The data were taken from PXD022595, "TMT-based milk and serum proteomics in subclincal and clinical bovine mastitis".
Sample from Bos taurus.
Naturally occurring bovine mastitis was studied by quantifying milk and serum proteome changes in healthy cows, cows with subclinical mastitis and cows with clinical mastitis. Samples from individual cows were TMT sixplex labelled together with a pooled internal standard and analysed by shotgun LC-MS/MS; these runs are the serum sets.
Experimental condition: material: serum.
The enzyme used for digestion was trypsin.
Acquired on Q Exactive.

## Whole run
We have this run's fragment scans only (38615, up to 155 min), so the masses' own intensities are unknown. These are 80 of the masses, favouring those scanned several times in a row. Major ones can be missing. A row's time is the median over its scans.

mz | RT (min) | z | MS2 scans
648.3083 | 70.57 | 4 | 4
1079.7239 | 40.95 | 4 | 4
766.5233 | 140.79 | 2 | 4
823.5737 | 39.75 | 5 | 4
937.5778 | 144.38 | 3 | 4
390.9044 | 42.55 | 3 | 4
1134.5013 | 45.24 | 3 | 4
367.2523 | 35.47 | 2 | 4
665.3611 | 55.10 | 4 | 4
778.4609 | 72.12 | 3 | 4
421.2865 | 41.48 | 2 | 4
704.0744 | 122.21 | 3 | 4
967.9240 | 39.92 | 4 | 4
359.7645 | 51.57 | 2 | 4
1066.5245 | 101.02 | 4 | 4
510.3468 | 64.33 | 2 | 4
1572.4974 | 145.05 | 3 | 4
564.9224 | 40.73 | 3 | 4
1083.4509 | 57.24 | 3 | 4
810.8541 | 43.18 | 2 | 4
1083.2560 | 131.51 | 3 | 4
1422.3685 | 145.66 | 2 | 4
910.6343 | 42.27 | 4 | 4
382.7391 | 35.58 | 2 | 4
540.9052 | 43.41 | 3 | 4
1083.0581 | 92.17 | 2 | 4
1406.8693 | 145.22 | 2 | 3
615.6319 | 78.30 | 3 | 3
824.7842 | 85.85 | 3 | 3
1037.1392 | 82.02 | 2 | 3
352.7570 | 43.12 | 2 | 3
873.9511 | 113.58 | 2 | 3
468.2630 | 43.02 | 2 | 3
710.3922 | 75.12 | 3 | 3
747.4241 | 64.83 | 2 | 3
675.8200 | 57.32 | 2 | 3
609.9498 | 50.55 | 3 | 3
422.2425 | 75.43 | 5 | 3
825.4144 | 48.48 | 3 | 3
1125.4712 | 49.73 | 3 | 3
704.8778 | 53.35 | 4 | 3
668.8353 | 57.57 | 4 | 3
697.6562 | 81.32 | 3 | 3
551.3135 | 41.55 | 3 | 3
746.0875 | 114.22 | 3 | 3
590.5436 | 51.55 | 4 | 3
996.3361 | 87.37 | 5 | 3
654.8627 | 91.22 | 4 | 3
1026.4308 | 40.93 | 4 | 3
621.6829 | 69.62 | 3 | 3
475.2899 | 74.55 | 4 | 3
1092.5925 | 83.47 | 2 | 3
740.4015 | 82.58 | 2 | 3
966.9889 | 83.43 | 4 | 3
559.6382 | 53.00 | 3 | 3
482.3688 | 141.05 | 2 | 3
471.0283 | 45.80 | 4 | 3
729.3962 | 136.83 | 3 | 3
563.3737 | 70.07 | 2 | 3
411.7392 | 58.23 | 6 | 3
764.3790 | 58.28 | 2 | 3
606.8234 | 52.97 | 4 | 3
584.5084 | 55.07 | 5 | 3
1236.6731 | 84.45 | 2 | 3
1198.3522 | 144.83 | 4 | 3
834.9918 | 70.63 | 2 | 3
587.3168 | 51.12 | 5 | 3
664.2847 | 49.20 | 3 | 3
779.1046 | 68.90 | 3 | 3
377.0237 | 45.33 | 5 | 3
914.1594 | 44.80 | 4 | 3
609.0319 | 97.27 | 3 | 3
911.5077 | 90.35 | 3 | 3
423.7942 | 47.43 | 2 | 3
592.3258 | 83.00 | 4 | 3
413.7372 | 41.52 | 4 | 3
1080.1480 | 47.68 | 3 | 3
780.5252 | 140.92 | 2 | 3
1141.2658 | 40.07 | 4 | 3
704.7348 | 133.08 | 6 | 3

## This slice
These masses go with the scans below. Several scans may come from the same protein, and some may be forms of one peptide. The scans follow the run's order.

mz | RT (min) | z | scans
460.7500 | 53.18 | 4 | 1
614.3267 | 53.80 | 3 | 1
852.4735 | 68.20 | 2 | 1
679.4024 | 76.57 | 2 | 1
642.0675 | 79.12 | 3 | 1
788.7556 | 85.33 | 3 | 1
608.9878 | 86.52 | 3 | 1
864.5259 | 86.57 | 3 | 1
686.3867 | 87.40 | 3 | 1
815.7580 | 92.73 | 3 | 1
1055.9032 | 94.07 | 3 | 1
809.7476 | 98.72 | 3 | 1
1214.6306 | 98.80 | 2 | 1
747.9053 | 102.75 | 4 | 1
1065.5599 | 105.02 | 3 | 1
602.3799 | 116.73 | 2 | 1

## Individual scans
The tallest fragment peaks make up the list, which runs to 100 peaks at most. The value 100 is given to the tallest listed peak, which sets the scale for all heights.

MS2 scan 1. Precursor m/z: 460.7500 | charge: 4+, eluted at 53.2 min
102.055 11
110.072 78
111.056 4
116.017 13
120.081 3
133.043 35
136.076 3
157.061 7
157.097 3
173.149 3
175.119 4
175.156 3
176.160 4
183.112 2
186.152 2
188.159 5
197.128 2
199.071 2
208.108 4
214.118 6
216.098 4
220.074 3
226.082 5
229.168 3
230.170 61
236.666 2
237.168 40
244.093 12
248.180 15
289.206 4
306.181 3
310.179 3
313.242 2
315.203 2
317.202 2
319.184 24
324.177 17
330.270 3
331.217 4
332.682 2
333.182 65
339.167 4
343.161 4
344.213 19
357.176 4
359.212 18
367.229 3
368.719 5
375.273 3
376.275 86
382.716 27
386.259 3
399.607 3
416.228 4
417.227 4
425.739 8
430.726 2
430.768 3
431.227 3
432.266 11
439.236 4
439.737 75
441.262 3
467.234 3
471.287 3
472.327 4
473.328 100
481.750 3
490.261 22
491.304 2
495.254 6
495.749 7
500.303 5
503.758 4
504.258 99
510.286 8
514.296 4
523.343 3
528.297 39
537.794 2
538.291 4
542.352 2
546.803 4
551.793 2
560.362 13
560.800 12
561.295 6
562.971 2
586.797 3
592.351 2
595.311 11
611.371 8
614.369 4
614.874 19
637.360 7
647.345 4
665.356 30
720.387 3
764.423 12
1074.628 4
Candidate peptides:
#1 (tmt)-NPSHVNELC(cam)SPK(tmt) (99%)
Assigned peaks: 473.328: y2; 504.258: b7^2; 376.275: y1; 110.072: immonium H; 439.737: b6^2; 333.182: b4^2; 230.170: cleaved tag; 237.168: y2^2; 528.297: b3; 133.043: immonium C(cam); 665.356: b4; 382.716: b5^2; 344.213: b1; 324.177: b4-18^2; 560.362: y3; 244.093: internal NE; 764.423: b5; 560.800: b8^2; 102.055: immonium E; 510.286: b3-18; 637.360: a4; 495.749: b7-17^2; 214.118: internal VN; 495.254: b7-18^2; 226.082: internal NE-18; 500.303: a3; 343.161: internal VNE; 339.167: internal NEL-18; 357.176: internal NEL; 216.098: internal NE-28; 647.345: b4-18; 431.227: b6-17^2; 441.262: b2; 720.387: y4; 542.352: y3-18; 551.793: b8-18^2

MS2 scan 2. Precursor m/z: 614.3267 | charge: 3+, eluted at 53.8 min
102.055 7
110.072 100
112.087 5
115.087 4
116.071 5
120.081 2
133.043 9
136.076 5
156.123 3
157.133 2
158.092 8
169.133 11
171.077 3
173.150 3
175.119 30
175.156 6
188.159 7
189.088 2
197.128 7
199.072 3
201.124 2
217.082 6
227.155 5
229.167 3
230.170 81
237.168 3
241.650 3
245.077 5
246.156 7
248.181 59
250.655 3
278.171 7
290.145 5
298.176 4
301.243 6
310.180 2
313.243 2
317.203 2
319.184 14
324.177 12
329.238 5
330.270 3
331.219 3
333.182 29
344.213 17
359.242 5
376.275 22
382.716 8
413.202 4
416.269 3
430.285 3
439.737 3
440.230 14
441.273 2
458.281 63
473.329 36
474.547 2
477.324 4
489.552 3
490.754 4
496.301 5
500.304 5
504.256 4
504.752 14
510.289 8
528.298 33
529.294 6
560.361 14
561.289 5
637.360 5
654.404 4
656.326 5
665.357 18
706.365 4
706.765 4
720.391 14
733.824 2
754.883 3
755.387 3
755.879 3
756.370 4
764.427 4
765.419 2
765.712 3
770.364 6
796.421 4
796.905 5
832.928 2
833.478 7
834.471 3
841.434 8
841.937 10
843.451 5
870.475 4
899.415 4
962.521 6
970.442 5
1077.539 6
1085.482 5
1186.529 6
Compared with scan 1, this peptide measures about 0.99 Da heavier. Shared peaks include that scan's b4^2, b5, b5^2, y1, y2, y2^2, y3 and y4. Moved by the same mass, divided by the ion's charge: that scan's b6^2 to 440.230, b7^2 to 504.752, b8^2 to 561.289.
Candidate peptides:
#1 (tmt)-NPSHVN(deam)ELC(cam)SPK(tmt) (99%)
Assigned peaks: 110.072: immonium H; 230.170: cleaved tag; 473.329: y2; 528.298: b3; 333.182: b4^2; 376.275: y1; 665.357: b4; 344.213: b1; 440.230: b6^2; 504.752: b7^2; 720.391: y4; 560.361: y3; 324.177: b4-18^2; 133.043: immonium C(cam); 510.289: b3-18; 382.716: b5^2; 833.478: y5; 102.055: immonium E; 1077.539: y7; 217.082: internal N(deam)E-28; 962.521: y6; 637.360: a4; 245.077: internal N(deam)E; 500.304: a3; 561.289: b8^2; 764.427: b5; 237.168: y2^2

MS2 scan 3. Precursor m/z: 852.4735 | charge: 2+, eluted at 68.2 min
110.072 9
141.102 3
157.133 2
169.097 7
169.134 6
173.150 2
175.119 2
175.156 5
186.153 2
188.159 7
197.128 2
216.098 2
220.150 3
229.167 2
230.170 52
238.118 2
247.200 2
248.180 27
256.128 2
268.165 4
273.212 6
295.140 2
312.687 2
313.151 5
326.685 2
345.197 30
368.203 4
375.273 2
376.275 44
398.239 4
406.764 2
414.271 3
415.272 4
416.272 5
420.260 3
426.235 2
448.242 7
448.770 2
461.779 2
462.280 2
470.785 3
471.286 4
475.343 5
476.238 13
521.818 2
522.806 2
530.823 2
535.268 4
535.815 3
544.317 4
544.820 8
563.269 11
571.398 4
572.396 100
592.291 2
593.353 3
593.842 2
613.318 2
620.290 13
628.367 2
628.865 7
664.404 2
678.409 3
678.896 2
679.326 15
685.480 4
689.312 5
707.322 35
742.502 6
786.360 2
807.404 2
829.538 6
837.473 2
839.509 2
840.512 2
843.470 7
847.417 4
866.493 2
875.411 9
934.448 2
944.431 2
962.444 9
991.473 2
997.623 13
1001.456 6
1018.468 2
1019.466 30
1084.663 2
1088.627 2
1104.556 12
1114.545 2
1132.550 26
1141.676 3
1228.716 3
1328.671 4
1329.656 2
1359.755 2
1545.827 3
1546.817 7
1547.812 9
Candidate peptides:
#1 (tmt)-DMSGSPASGIPVK(tmt) (99%)
Assigned peaks: 572.396: y3; 230.170: cleaved tag; 376.275: y1; 707.322: b5; 345.197: b1; 1019.466: b9; 1132.550: b10; 679.326: a5; 997.623: y8; 620.290: b4; 476.238: b2; 1104.556: a10; 563.269: b3; 875.411: b7; 962.444: b8; 448.242: a2; 169.097: internal PA; 843.470: prec-18^2; 829.538: y6; 1001.456: b9-18; 742.502: y5; 169.134: internal PV-28; 313.151: internal GSPA; 689.312: b5-18; 475.343: y2; 685.480: y4; 847.417: a7; 415.272: y6^2; 268.165: internal GIP; 1328.671: b12; 141.102: internal PA-28; 1228.716: y11; 1141.676: y10; 256.128: internal SPA; 426.235: internal PASGI; 216.098: internal ASG; 944.431: b8-18; 991.473: a9; 197.128: internal PV; 934.448: a8; 592.291: a4; 786.360: b6-18; 1114.545: b10-18; 1359.755: y12; 238.118: internal SPA-18; 1084.663: y9

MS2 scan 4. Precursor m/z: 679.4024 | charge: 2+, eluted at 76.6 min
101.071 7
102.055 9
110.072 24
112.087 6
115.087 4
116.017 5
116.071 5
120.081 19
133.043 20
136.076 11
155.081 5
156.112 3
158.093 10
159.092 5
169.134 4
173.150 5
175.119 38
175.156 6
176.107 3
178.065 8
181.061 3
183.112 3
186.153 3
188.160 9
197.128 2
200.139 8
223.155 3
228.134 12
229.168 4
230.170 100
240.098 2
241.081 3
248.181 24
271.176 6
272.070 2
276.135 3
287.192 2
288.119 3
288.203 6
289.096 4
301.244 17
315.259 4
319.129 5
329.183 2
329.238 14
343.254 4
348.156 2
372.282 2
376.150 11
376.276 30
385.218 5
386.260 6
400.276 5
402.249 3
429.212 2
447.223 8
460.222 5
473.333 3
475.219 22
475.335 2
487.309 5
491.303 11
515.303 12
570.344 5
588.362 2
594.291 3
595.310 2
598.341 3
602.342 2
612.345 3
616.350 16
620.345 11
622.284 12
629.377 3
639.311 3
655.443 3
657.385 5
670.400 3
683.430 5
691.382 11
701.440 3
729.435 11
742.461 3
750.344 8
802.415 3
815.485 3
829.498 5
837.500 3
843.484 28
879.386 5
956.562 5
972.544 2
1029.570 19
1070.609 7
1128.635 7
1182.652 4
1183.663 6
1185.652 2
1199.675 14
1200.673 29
Candidate peptides:
#1 (tmt)-VGETLNLNLR (99%)
Assigned peaks: 230.170: cleaved tag; 175.119: y1; 843.484: b6; 1029.570: y9; 301.244: a1; 616.350: b4; 329.238: b1; 515.303: b3; 729.435: b5; 158.093: y1-17; 102.055: immonium E; 1070.609: b8; 386.260: b2; 112.087: immonium R-17; 271.176: y2-17; 288.203: y2; 385.218: y3-17; 487.309: a3; 956.562: b7; 612.345: y5-17; 670.400: prec-18^2; 288.119: internal GET; 629.377: y5; 701.440: a5; 742.461: y6; 815.485: a6; 402.249: y3; 598.341: b4-18; 329.183: internal TLN; 972.544: y8

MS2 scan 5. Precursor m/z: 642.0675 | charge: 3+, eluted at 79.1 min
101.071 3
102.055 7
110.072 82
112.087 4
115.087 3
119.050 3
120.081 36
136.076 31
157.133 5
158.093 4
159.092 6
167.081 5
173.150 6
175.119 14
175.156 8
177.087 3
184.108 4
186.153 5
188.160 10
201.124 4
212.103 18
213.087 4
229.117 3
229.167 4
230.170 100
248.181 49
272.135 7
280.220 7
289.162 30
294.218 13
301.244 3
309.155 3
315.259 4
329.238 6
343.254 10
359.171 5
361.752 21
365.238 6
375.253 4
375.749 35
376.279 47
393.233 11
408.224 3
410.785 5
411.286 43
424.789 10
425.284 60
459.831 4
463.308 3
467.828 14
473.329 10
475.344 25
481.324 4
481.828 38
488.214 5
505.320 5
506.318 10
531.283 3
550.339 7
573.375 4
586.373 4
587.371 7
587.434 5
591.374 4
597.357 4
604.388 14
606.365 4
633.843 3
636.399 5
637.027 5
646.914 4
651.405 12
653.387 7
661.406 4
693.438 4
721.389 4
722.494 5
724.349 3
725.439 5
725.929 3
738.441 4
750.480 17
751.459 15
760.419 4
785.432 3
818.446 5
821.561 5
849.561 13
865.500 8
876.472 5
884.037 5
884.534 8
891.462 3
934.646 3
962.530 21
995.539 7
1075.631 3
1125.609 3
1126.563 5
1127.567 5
Candidate peptides:
#1 (tmt)-K(tmt)YVLPNFEVK(tmt) (99%)
Assigned peaks: 230.170: cleaved tag; 425.284: b3^2; 376.279: y1; 481.828: b4^2; 120.081: immonium F; 375.749: b2^2; 136.076: immonium Y; 475.344: y2; 750.480: b2; 751.459: y4; 604.388: y3; 849.561: b3; 294.218: b1^2; 865.500: y5; 587.371: b6^2; 102.055: immonium E; 821.561: a3; 587.434: b1; 636.399: prec-17^3; 359.171: internal PNF; 725.439: b8^2; 488.214: internal PNFE; 722.494: a2; 586.373: y3-18; 1075.631: y7

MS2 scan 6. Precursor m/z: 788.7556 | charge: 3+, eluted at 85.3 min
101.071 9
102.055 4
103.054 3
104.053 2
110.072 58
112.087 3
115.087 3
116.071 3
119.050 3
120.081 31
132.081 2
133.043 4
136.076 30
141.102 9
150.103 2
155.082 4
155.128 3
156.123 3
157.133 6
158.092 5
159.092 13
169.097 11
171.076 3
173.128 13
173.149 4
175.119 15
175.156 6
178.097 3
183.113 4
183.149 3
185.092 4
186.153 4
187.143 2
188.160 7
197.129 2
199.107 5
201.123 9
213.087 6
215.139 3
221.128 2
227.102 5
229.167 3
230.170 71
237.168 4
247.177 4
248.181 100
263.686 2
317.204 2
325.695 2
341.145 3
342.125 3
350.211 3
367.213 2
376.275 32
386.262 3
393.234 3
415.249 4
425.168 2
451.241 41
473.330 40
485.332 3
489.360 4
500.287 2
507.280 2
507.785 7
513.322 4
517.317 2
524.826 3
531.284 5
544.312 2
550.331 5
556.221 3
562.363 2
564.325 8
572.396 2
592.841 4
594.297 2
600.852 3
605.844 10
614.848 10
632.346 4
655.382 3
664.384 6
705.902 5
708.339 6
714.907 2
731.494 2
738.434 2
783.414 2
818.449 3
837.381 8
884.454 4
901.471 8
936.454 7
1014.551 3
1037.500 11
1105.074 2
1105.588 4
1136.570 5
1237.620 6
Candidate peptides:
#1 (tmt)-MRPATDILTVTVENSQGFR (99%)
Assigned peaks: 230.170: cleaved tag; 451.241: b6^2; 120.081: immonium F; 175.119: y1; 1037.500: y9; 614.848: b9^2; 605.844: b9-18^2; 101.071: immonium Q; 564.325: b8^2; 837.381: y7; 901.471: b6; 936.454: y8; 507.785: b7^2; 708.339: y6; 664.384: b10^2; 1237.620: y11; 1136.570: y10; 705.902: b11-18^2; 158.092: y1-17; 102.055: immonium E; 884.454: b6-17; 655.382: b10-18^2; 1014.551: b7; 112.087: immonium R-17; 714.907: b11^2; 594.297: y5; 517.317: b2; 104.053: immonium M; 500.287: b2-17

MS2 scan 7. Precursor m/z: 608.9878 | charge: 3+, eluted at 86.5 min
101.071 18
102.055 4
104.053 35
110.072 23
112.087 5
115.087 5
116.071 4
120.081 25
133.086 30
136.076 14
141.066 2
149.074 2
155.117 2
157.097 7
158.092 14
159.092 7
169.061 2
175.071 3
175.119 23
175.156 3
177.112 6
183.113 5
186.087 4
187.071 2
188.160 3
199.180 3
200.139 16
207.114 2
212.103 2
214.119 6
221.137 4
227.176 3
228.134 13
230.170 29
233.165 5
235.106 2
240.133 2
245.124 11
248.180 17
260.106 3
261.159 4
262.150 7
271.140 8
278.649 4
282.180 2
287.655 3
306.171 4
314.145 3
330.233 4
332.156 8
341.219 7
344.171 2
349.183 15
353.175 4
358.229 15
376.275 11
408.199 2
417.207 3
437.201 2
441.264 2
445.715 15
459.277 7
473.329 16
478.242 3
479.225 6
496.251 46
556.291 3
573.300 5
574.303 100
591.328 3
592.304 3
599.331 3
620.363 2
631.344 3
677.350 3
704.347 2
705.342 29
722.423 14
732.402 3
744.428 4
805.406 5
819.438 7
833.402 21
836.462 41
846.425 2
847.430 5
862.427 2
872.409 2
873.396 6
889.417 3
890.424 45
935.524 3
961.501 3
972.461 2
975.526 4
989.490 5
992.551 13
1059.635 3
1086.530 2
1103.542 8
Candidate peptides:
#1 (tmt)-QTDMQGVNLLFSSR (99%)
Assigned peaks: 574.303: b3; 496.251: y4; 890.424: b6; 836.462: y7; 104.053: immonium M; 705.342: b4; 230.170: cleaved tag; 120.081: immonium F; 175.119: y1; 833.402: b5; 101.071: immonium Q; 200.139: internal NL-28; 358.229: b1; 349.183: y3; 158.092: y1-17; 722.423: y6; 992.551: y9; 228.134: internal NL; 245.124: y2-17; 1103.542: b8; 332.156: y3-17; 271.140: internal GVN; 157.097: internal GV; 341.219: internal NLL; 819.438: y7-17; 459.277: b2; 262.150: y2; 214.119: internal VN; 873.396: b6-17; 479.225: y4-17; 233.165: internal LF-28; 989.490: b7; 805.406: a5; 112.087: immonium R-17; 186.087: internal QG; 330.233: a1; 975.526: y9-17; 261.159: internal LF; 199.180: internal LL-28; 677.350: a4; 260.106: internal MQ; 556.291: b3-18; 478.242: y4-18; 961.501: a7; 175.071: internal SS; 227.176: internal LL; 592.304: y5-17; 591.328: y5-18; 935.524: y8; 862.427: a6; 872.409: b6-18; 207.114: internal FS-28; 235.106: internal FS; 972.461: b7-17; 441.264: b2-18

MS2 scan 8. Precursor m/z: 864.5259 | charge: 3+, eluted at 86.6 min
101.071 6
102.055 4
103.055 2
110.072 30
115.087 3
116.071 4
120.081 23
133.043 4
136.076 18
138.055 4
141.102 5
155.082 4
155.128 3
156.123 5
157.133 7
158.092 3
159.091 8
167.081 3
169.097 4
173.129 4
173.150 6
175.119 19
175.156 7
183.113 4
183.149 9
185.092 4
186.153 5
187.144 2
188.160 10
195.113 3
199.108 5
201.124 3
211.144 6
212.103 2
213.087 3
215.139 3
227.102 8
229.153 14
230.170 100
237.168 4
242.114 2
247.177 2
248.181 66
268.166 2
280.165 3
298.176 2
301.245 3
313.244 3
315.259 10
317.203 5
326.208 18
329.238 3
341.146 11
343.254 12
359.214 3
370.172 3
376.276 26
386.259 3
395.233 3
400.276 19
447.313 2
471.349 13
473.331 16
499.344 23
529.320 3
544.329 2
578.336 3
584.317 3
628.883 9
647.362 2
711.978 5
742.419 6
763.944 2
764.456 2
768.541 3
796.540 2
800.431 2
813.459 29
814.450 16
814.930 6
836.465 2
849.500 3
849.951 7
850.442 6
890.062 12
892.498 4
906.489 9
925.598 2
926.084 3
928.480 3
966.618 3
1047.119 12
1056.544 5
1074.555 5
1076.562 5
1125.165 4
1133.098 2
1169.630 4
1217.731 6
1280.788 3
Candidate peptides:
#1 (tmt)-IGVPLSVAVK(tmt)LQDAPSGQVVR (99%)
Assigned peaks: 230.170: cleaved tag; 813.459: y8; 499.344: b3; 400.276: b2; 175.119: y1; 471.349: a3; 890.062: b13^2; 343.254: b1; 1047.119: y18^2; 315.259: a1; 742.419: y7; 101.071: immonium Q; 711.978: b10^2; 1056.544: y10; 1169.630: y11; 1125.165: y20^2; 158.092: y1-17; 928.480: y9; 966.618: b8; 280.165: internal PLS-18; 370.172: internal PSGQ; 298.176: internal PLS; 763.944: y12^2; 242.114: internal PSG

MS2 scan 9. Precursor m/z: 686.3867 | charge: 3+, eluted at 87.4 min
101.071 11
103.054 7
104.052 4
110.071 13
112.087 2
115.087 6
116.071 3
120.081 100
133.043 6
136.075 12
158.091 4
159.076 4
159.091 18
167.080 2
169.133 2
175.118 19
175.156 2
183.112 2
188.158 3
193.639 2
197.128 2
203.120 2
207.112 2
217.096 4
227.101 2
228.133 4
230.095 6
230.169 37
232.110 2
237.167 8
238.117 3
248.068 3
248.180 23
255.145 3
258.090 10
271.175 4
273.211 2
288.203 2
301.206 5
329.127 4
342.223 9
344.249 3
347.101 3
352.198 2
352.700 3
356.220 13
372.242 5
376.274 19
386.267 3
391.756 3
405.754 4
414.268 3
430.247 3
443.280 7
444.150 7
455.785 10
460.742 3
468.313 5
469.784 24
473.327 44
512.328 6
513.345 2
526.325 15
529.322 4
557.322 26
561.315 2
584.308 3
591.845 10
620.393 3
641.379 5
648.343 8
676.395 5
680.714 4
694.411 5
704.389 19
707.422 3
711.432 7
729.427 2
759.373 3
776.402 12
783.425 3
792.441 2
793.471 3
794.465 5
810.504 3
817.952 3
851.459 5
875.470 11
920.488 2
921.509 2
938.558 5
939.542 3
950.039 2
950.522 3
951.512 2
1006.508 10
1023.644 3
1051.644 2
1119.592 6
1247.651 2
Candidate peptides:
#1 (tmt)-RVPEVQLMVQSSWLR (99%)
Assigned peaks: 230.169: cleaved tag; 469.784: b6^2; 175.118: y1; 159.091: immonium W; 526.325: b7^2; 356.220: b4^2; 776.402: y6; 875.470: y7; 101.071: immonium Q; 591.845: b8^2; 1006.508: y8; 648.343: y5; 711.432: b4; 1119.592: y9; 938.558: b6; 694.411: b4-17; 468.313: b2-17; 641.379: b9^2; 680.714: prec-17^3; 104.052: immonium M; 405.754: b5^2; 271.175: y2-17; 158.091: y1-17; 759.373: y6-17; 793.471: b5-17; 386.267: b1; 810.504: b5; 1023.644: a7; 561.315: y4; 1247.651: y10; 193.639: b1^2; 112.087: immonium R-17; 1051.644: b7; 792.441: b12^2; 288.203: y2

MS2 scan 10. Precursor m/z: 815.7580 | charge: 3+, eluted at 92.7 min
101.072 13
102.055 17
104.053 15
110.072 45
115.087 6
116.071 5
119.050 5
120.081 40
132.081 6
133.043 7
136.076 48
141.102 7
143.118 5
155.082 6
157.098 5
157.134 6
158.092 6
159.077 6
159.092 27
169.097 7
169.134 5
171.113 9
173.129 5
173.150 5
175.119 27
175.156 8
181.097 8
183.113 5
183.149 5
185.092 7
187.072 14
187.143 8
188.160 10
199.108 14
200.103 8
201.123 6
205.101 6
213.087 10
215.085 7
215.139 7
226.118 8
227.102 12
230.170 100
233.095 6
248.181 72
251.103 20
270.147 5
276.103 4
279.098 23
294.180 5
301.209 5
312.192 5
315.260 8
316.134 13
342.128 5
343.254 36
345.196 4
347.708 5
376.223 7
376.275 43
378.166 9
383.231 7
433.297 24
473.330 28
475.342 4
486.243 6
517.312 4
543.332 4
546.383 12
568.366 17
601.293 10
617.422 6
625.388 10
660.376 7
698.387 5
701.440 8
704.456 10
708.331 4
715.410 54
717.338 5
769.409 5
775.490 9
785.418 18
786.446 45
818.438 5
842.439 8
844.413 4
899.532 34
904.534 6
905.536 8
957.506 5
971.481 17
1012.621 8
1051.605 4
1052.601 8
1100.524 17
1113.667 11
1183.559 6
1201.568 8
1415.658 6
Candidate peptides:
#1 (tmt)-LPQGC(cam)GEQ(deam)TMTLLAPTLAASR (90%)
Assigned peaks: 230.170: cleaved tag; 715.410: y7; 786.446: y8; 343.254: b1; 899.532: y9; 175.119: y1; 785.418: b5; 102.055: immonium E; 1100.524: b8; 568.366: b3; 971.481: b7; 104.053: immonium M; 101.072: immonium Q; 1113.667: y11; 625.388: b4; 1201.568: b9; 315.260: a1; 1012.621: y10; 842.439: b6; 383.231: internal LAPT; 133.043: immonium C(cam); 158.092: y1-17; 1183.559: b9-18; 1415.658: b11-18; 294.180: internal PTL-18; 312.192: internal PTL; 698.387: y7-17; 270.147: internal APT; 517.312: y5

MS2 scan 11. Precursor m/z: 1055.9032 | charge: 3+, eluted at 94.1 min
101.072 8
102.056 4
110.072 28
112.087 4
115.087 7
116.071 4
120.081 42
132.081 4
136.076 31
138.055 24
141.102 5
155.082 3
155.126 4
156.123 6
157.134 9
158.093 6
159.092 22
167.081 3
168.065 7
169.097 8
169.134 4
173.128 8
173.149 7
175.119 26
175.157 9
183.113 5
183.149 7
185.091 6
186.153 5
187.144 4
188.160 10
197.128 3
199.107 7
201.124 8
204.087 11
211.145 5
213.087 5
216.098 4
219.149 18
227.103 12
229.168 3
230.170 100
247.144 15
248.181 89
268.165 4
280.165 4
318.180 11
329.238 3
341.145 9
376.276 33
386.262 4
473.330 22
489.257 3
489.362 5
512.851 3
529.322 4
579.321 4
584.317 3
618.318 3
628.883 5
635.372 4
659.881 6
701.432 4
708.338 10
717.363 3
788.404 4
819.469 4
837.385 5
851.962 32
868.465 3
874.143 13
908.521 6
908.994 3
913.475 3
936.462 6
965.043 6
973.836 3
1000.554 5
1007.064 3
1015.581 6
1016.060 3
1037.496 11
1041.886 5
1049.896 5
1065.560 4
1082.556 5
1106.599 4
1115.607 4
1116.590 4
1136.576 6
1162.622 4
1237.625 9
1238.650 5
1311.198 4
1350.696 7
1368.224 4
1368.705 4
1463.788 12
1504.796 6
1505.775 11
Against scan 6, the neutral mass is about 801.44 Da heavier. The peaks in common include scan 6's y1, y6, y7, y8, y9, y10 and y11. Shifted by that mass, divided by the ion's charge: that scan's b6^2 to 851.962 (b13^2 here), b7^2 to 908.521 (b14^2 here), b8^2 to 965.043 (b15^2 here), b9^2 to 1015.581 (b16^2 here), b11^2 to 1115.607 (b18^2 here).
Candidate peptides:
#1 VFALDQK(tmt)MRPATDILTVTVENSQGFR (99%)
Assigned peaks: 230.170: cleaved tag; 120.081: immonium F; 851.962: b13^2; 175.119: y1; 219.149: a2; 247.144: b2; 1463.788: y13; 318.180: b3; 1037.496: y9; 708.338: y6; 1237.625: y11; 101.072: immonium Q; 1350.696: y12; 158.093: y1-17; 965.043: b15^2; 659.881: b9^2; 908.521: b14^2; 1136.576: y10; 936.462: y8; 1015.581: b16^2; 1049.896: prec-18^3; 837.385: y7; 112.087: immonium R-17; 1368.224: y22^2; 102.056: immonium E; 1115.607: b18^2; 489.257: y4-18; 1007.064: b16-17^2

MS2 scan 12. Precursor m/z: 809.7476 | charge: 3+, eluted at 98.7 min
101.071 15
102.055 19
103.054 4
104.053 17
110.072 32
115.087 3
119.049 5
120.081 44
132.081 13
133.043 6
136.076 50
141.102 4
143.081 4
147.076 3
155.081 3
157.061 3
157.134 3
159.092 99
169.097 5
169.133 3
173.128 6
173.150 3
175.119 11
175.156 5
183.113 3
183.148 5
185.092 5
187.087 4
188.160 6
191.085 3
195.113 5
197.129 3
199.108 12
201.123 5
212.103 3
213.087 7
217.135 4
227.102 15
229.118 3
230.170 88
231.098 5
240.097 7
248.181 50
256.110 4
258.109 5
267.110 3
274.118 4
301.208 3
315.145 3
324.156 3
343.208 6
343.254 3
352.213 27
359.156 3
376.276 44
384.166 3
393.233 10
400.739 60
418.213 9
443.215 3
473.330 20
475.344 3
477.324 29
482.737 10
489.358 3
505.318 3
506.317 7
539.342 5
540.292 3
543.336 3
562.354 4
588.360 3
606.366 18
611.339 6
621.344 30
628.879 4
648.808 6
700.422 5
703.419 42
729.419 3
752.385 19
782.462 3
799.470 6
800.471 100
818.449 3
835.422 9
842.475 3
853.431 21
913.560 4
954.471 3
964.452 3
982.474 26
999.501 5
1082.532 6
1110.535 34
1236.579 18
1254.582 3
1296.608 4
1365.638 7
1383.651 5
Candidate peptides:
#1 (tmt)-YLDMTEQWSMLPPETK(tmt) (99%)
Assigned peaks: 800.471: y5; 159.092: immonium W; 230.170: cleaved tag; 400.739: y5^2; 136.076: immonium Y; 376.276: y1; 703.419: y4; 1110.535: b7; 621.344: b3; 477.324: y2; 352.213: y4^2; 982.474: b6; 853.431: b5; 102.055: immonium E; 752.385: b4; 606.366: y3; 104.053: immonium M; 227.102: internal PE; 101.071: immonium Q; 199.108: internal PE-28; 393.233: b1; 835.422: b5-18; 506.317: b2; 240.097: internal EQ-18; 1365.638: b9-18; 213.087: internal TE-18; 343.208: y4-18^2; 1082.532: a7; 201.123: internal LD-28; 258.109: internal EQ; 231.098: internal TE; 195.113: internal PP; 1383.651: b9; 913.560: y6; 1296.608: b8; 274.118: internal WS; 256.110: internal WS-18; 359.156: internal TEQ; 782.462: y5-18; 324.156: internal PPE; 588.360: y3-18; 229.118: internal LD; 315.145: internal QW

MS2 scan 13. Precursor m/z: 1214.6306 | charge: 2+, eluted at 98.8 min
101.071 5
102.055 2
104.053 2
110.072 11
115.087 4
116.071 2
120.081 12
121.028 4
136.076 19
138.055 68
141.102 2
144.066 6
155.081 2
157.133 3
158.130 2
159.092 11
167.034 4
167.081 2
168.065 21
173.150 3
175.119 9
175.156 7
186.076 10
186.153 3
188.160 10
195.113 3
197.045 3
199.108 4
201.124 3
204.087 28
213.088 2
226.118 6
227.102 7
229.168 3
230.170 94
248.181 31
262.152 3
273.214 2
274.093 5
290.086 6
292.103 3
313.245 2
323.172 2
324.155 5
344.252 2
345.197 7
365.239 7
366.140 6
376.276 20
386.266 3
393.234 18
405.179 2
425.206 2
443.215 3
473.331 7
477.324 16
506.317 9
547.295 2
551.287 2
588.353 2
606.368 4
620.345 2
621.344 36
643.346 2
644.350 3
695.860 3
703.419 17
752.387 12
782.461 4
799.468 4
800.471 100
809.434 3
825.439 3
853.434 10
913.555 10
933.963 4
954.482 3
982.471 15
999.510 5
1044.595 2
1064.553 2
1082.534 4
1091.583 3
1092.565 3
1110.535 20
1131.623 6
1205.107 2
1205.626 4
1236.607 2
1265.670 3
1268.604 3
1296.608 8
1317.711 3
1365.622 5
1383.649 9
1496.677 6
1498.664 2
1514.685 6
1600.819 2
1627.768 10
Candidate peptides:
#1 (tmt)-YLDMTEQWSMLPPETK(tmt) with an M+1 precursor (99%)
Assigned peaks: 800.471: y5; 230.170: cleaved tag; 621.344: b3; 376.276: y1; 1110.535: b7; 136.076: immonium Y; 393.234: b1; 703.419: y4; 477.324: y2; 982.471: b6; 752.387: b4; 159.092: immonium W; 1627.768: b11; 913.555: y6; 853.434: b5; 506.317: b2; 1383.649: b9; 1296.608: b8; 365.239: a1; 227.102: internal PE; 1496.677: b10-18; 1514.685: b10; 1131.623: y8; 101.071: immonium Q; 324.155: internal PPE; 1365.622: b9-18; 199.108: internal PE-28; 606.368: y3; 782.461: y5-18; 1082.534: a7; 195.113: internal PP; 825.439: a5; 1317.711: y9; 954.482: a6; 588.353: y3-18; 1205.107: prec-18^2; 104.053: immonium M; 425.206: internal PPET; 102.055: immonium E; 1044.595: y7

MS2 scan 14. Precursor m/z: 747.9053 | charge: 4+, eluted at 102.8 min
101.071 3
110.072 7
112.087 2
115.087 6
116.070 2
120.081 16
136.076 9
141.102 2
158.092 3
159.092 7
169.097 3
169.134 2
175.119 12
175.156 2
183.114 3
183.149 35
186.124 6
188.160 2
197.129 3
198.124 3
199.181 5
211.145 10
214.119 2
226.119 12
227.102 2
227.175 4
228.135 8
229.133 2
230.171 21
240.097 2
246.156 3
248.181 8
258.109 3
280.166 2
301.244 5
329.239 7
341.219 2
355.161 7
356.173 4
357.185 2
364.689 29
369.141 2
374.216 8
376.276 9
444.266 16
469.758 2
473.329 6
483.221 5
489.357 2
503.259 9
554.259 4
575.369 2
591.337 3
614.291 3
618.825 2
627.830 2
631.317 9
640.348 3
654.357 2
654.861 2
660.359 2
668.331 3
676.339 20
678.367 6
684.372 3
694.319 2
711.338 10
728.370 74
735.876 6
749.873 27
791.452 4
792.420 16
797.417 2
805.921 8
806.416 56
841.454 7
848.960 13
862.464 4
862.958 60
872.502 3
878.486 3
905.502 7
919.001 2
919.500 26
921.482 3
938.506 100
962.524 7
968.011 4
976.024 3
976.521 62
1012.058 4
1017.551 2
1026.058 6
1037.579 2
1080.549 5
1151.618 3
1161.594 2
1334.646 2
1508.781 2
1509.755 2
Candidate peptides:
#1 (tmt)-VDFSLSSDRDFILLNVPIPQEQAR (99%)
Assigned peaks: 938.506: y8; 728.370: y6; 976.521: b15^2; 862.958: b13^2; 806.416: b12^2; 183.149: internal PI-28; 364.689: y6^2; 749.873: b11^2; 919.500: b14^2; 230.171: cleaved tag; 676.339: b10^2; 120.081: immonium F; 444.266: b2; 175.119: y1; 226.119: internal PQ; 711.338: y6-17; 211.145: internal PI; 503.259: y4; 631.317: y5; 228.135: internal LN; 374.216: y3; 841.454: y7; 355.161: internal PQE; 329.239: b1; 1026.058: b16^2; 678.367: b4; 186.124: internal NV-28; 483.221: internal PQEQ; 1080.549: b8; 199.181: internal IL-28; 301.244: a1; 791.452: b5; 356.173: y6-17^2; 227.175: internal IL; 968.011: b15-17^2; 554.259: internal PQEQA; 591.337: b3; 158.092: y1-17; 198.124: internal PQ-28; 614.291: y5-17; 921.482: y8-17; 246.156: y2; 197.129: internal VP; 258.109: internal QE; 878.486: b6; 1151.618: y10; 101.071: immonium Q; 618.825: b9^2; 1334.646: b10-17; 1037.579: y9; 229.133: y2-17; 341.219: internal LLN; 169.134: internal VP-28; 469.758: y8^2; 214.119: internal NV; 112.087: immonium R-17; 660.359: b4-18; 797.417: b12-18^2; 357.185: y3-17; 240.097: internal QE-18; 1017.551: b16-17^2

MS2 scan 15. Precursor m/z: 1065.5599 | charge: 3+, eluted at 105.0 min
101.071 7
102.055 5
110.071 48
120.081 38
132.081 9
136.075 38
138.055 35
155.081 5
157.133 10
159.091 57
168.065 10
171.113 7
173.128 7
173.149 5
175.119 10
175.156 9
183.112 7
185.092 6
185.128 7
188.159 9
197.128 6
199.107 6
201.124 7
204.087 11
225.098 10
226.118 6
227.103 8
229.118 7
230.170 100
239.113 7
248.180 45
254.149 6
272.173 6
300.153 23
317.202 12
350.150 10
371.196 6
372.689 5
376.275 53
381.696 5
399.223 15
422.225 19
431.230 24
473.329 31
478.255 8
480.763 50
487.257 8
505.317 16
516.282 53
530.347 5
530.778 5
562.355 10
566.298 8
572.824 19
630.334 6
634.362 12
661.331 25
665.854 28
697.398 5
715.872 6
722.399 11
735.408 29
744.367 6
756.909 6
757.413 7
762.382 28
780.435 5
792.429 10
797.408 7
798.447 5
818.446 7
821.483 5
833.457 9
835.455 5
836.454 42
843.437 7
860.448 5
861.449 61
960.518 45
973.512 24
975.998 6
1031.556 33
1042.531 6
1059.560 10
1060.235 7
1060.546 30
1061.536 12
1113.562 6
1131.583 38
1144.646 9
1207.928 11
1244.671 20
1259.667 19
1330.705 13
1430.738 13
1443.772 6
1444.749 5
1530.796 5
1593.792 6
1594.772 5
Candidate peptides:
#1 (tmt)-STQDTVVALDALSAYWIASHTTEEK(tmt) (99%)
Assigned peaks: 230.170: cleaved tag; 861.449: b6; 159.091: immonium W; 376.275: y1; 110.071: immonium H; 960.518: b7; 836.454: y5; 136.075: immonium Y; 1131.583: y8; 1031.556: b8; 1060.546: y7; 735.408: y4; 762.382: b5; 661.331: b4; 973.512: y6; 300.153: internal ALD; 1244.671: y9; 1259.667: b10; 505.317: y2; 399.223: internal VALD; 1330.705: b11; 1430.738: y10; 317.202: b1; 634.362: y3; 350.150: internal YW; 1059.560: prec-18^3; 225.098: internal SH; 157.133: internal AL-28; 1144.646: b9; 833.457: a6; 478.255: y6-18^2; 566.298: y8^2; 487.257: y6^2; 185.128: internal AL; 101.071: immonium Q; 229.118: internal LD; 818.446: y5-18; 171.113: internal VA; 173.128: internal TV-28; 239.113: internal HT; 183.112: internal TV-18; 843.437: b6-18; 797.408: y11^2; 201.124: internal TV; 1042.531: y7-18; 744.367: b5-18; 1593.792: y11; 1443.772: b12; 715.872: y10^2; 1113.562: y8-18; 530.778: y7^2; 102.055: immonium E

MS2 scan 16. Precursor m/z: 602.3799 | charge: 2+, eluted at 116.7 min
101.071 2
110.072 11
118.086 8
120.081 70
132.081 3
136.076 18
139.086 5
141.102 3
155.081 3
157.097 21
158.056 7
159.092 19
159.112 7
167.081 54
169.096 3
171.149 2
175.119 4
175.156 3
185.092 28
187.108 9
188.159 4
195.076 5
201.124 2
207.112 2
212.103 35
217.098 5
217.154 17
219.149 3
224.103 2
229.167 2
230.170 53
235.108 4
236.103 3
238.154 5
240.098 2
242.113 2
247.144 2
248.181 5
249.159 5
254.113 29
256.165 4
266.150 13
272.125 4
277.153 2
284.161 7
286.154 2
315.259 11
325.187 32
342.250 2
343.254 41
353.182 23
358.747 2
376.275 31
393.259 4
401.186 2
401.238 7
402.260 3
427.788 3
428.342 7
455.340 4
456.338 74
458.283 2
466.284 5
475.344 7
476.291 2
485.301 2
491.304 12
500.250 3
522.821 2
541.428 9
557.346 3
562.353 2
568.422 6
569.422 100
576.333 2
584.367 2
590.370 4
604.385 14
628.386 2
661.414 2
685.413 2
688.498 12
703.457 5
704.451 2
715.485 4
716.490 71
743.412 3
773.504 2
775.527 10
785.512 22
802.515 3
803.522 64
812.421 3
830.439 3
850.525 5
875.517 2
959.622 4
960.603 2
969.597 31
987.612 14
Candidate peptides:
#1 (tmt)-LLLFSPSVV (99%)
Assigned peaks: 569.422: b3; 456.338: b2; 716.490: b4; 120.081: immonium F; 803.522: b5; 167.081: internal SP-18; 230.170: cleaved tag; 343.254: b1; 969.597: b7-18; 254.113: internal SPS-18; 185.092: internal SP; 785.512: b5-18; 157.097: internal SP-28; 217.154: y2; 987.612: b7; 266.150: internal PSV-18; 688.498: a4; 315.259: a1; 775.527: a5; 541.428: a3; 187.108: internal SV; 118.086: y1; 401.238: y4; 428.342: a2; 159.112: internal SV-28; 284.161: internal PSV; 217.098: internal FS-18; 272.125: internal SPS; 235.108: internal FS; 169.096: internal SV-18; 207.112: internal FS-28

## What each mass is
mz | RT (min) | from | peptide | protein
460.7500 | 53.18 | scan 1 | (tmt)-NPSHVNELC(cam)SPK(tmt) | C4
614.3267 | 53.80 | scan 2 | (tmt)-NPSHVN(deam)ELC(cam)SPK(tmt) | C4
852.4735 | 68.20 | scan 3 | (tmt)-DMSGSPASGIPVK(tmt) | a variant or close relative of C4
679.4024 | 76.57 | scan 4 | (tmt)-VGETLNLNLR | a variant or close relative of C4
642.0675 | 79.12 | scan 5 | (tmt)-K(tmt)YVLPNFEVK(tmt) | C4
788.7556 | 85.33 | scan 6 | (tmt)-MRPATDILTVTVENSQGFR | C4
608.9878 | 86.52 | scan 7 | (tmt)-QTDMQGVNLLFSSR | C4
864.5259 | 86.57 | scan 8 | (tmt)-IGVPLSVAVK(tmt)LQDAPSGQVVR | C4
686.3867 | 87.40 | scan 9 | (tmt)-RVPEVQLMVQSSWLR | C4
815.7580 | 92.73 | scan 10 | (tmt)-LPQGC(cam)GEQ(deam)TMTLLAPTLAASR | a variant or close relative of C4
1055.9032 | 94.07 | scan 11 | VFALDQK(tmt)MRPATDILTVTVENSQGFR | C4
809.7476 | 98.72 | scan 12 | (tmt)-YLDMTEQWSMLPPETK(tmt) | a variant or close relative of C4
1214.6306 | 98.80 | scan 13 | (tmt)-YLDMTEQWSMLPPETK(tmt) with an M+1 precursor | a variant or close relative of C4
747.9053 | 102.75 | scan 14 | (tmt)-VDFSLSSDRDFILLNVPIPQEQAR | a variant or close relative of C4
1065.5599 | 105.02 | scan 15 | (tmt)-STQDTVVALDALSAYWIASHTTEEK(tmt) | a variant or close relative of C4
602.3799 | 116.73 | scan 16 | (tmt)-LLLFSPSVV | C4

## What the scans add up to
- Scans 1, 2, 3, 4, 5, 6, 7, 8, 9, 10, 11, 12, 13, 14, 15 and 16: 14 peptides of Complement C4 (C4, P01030) or of its close relatives.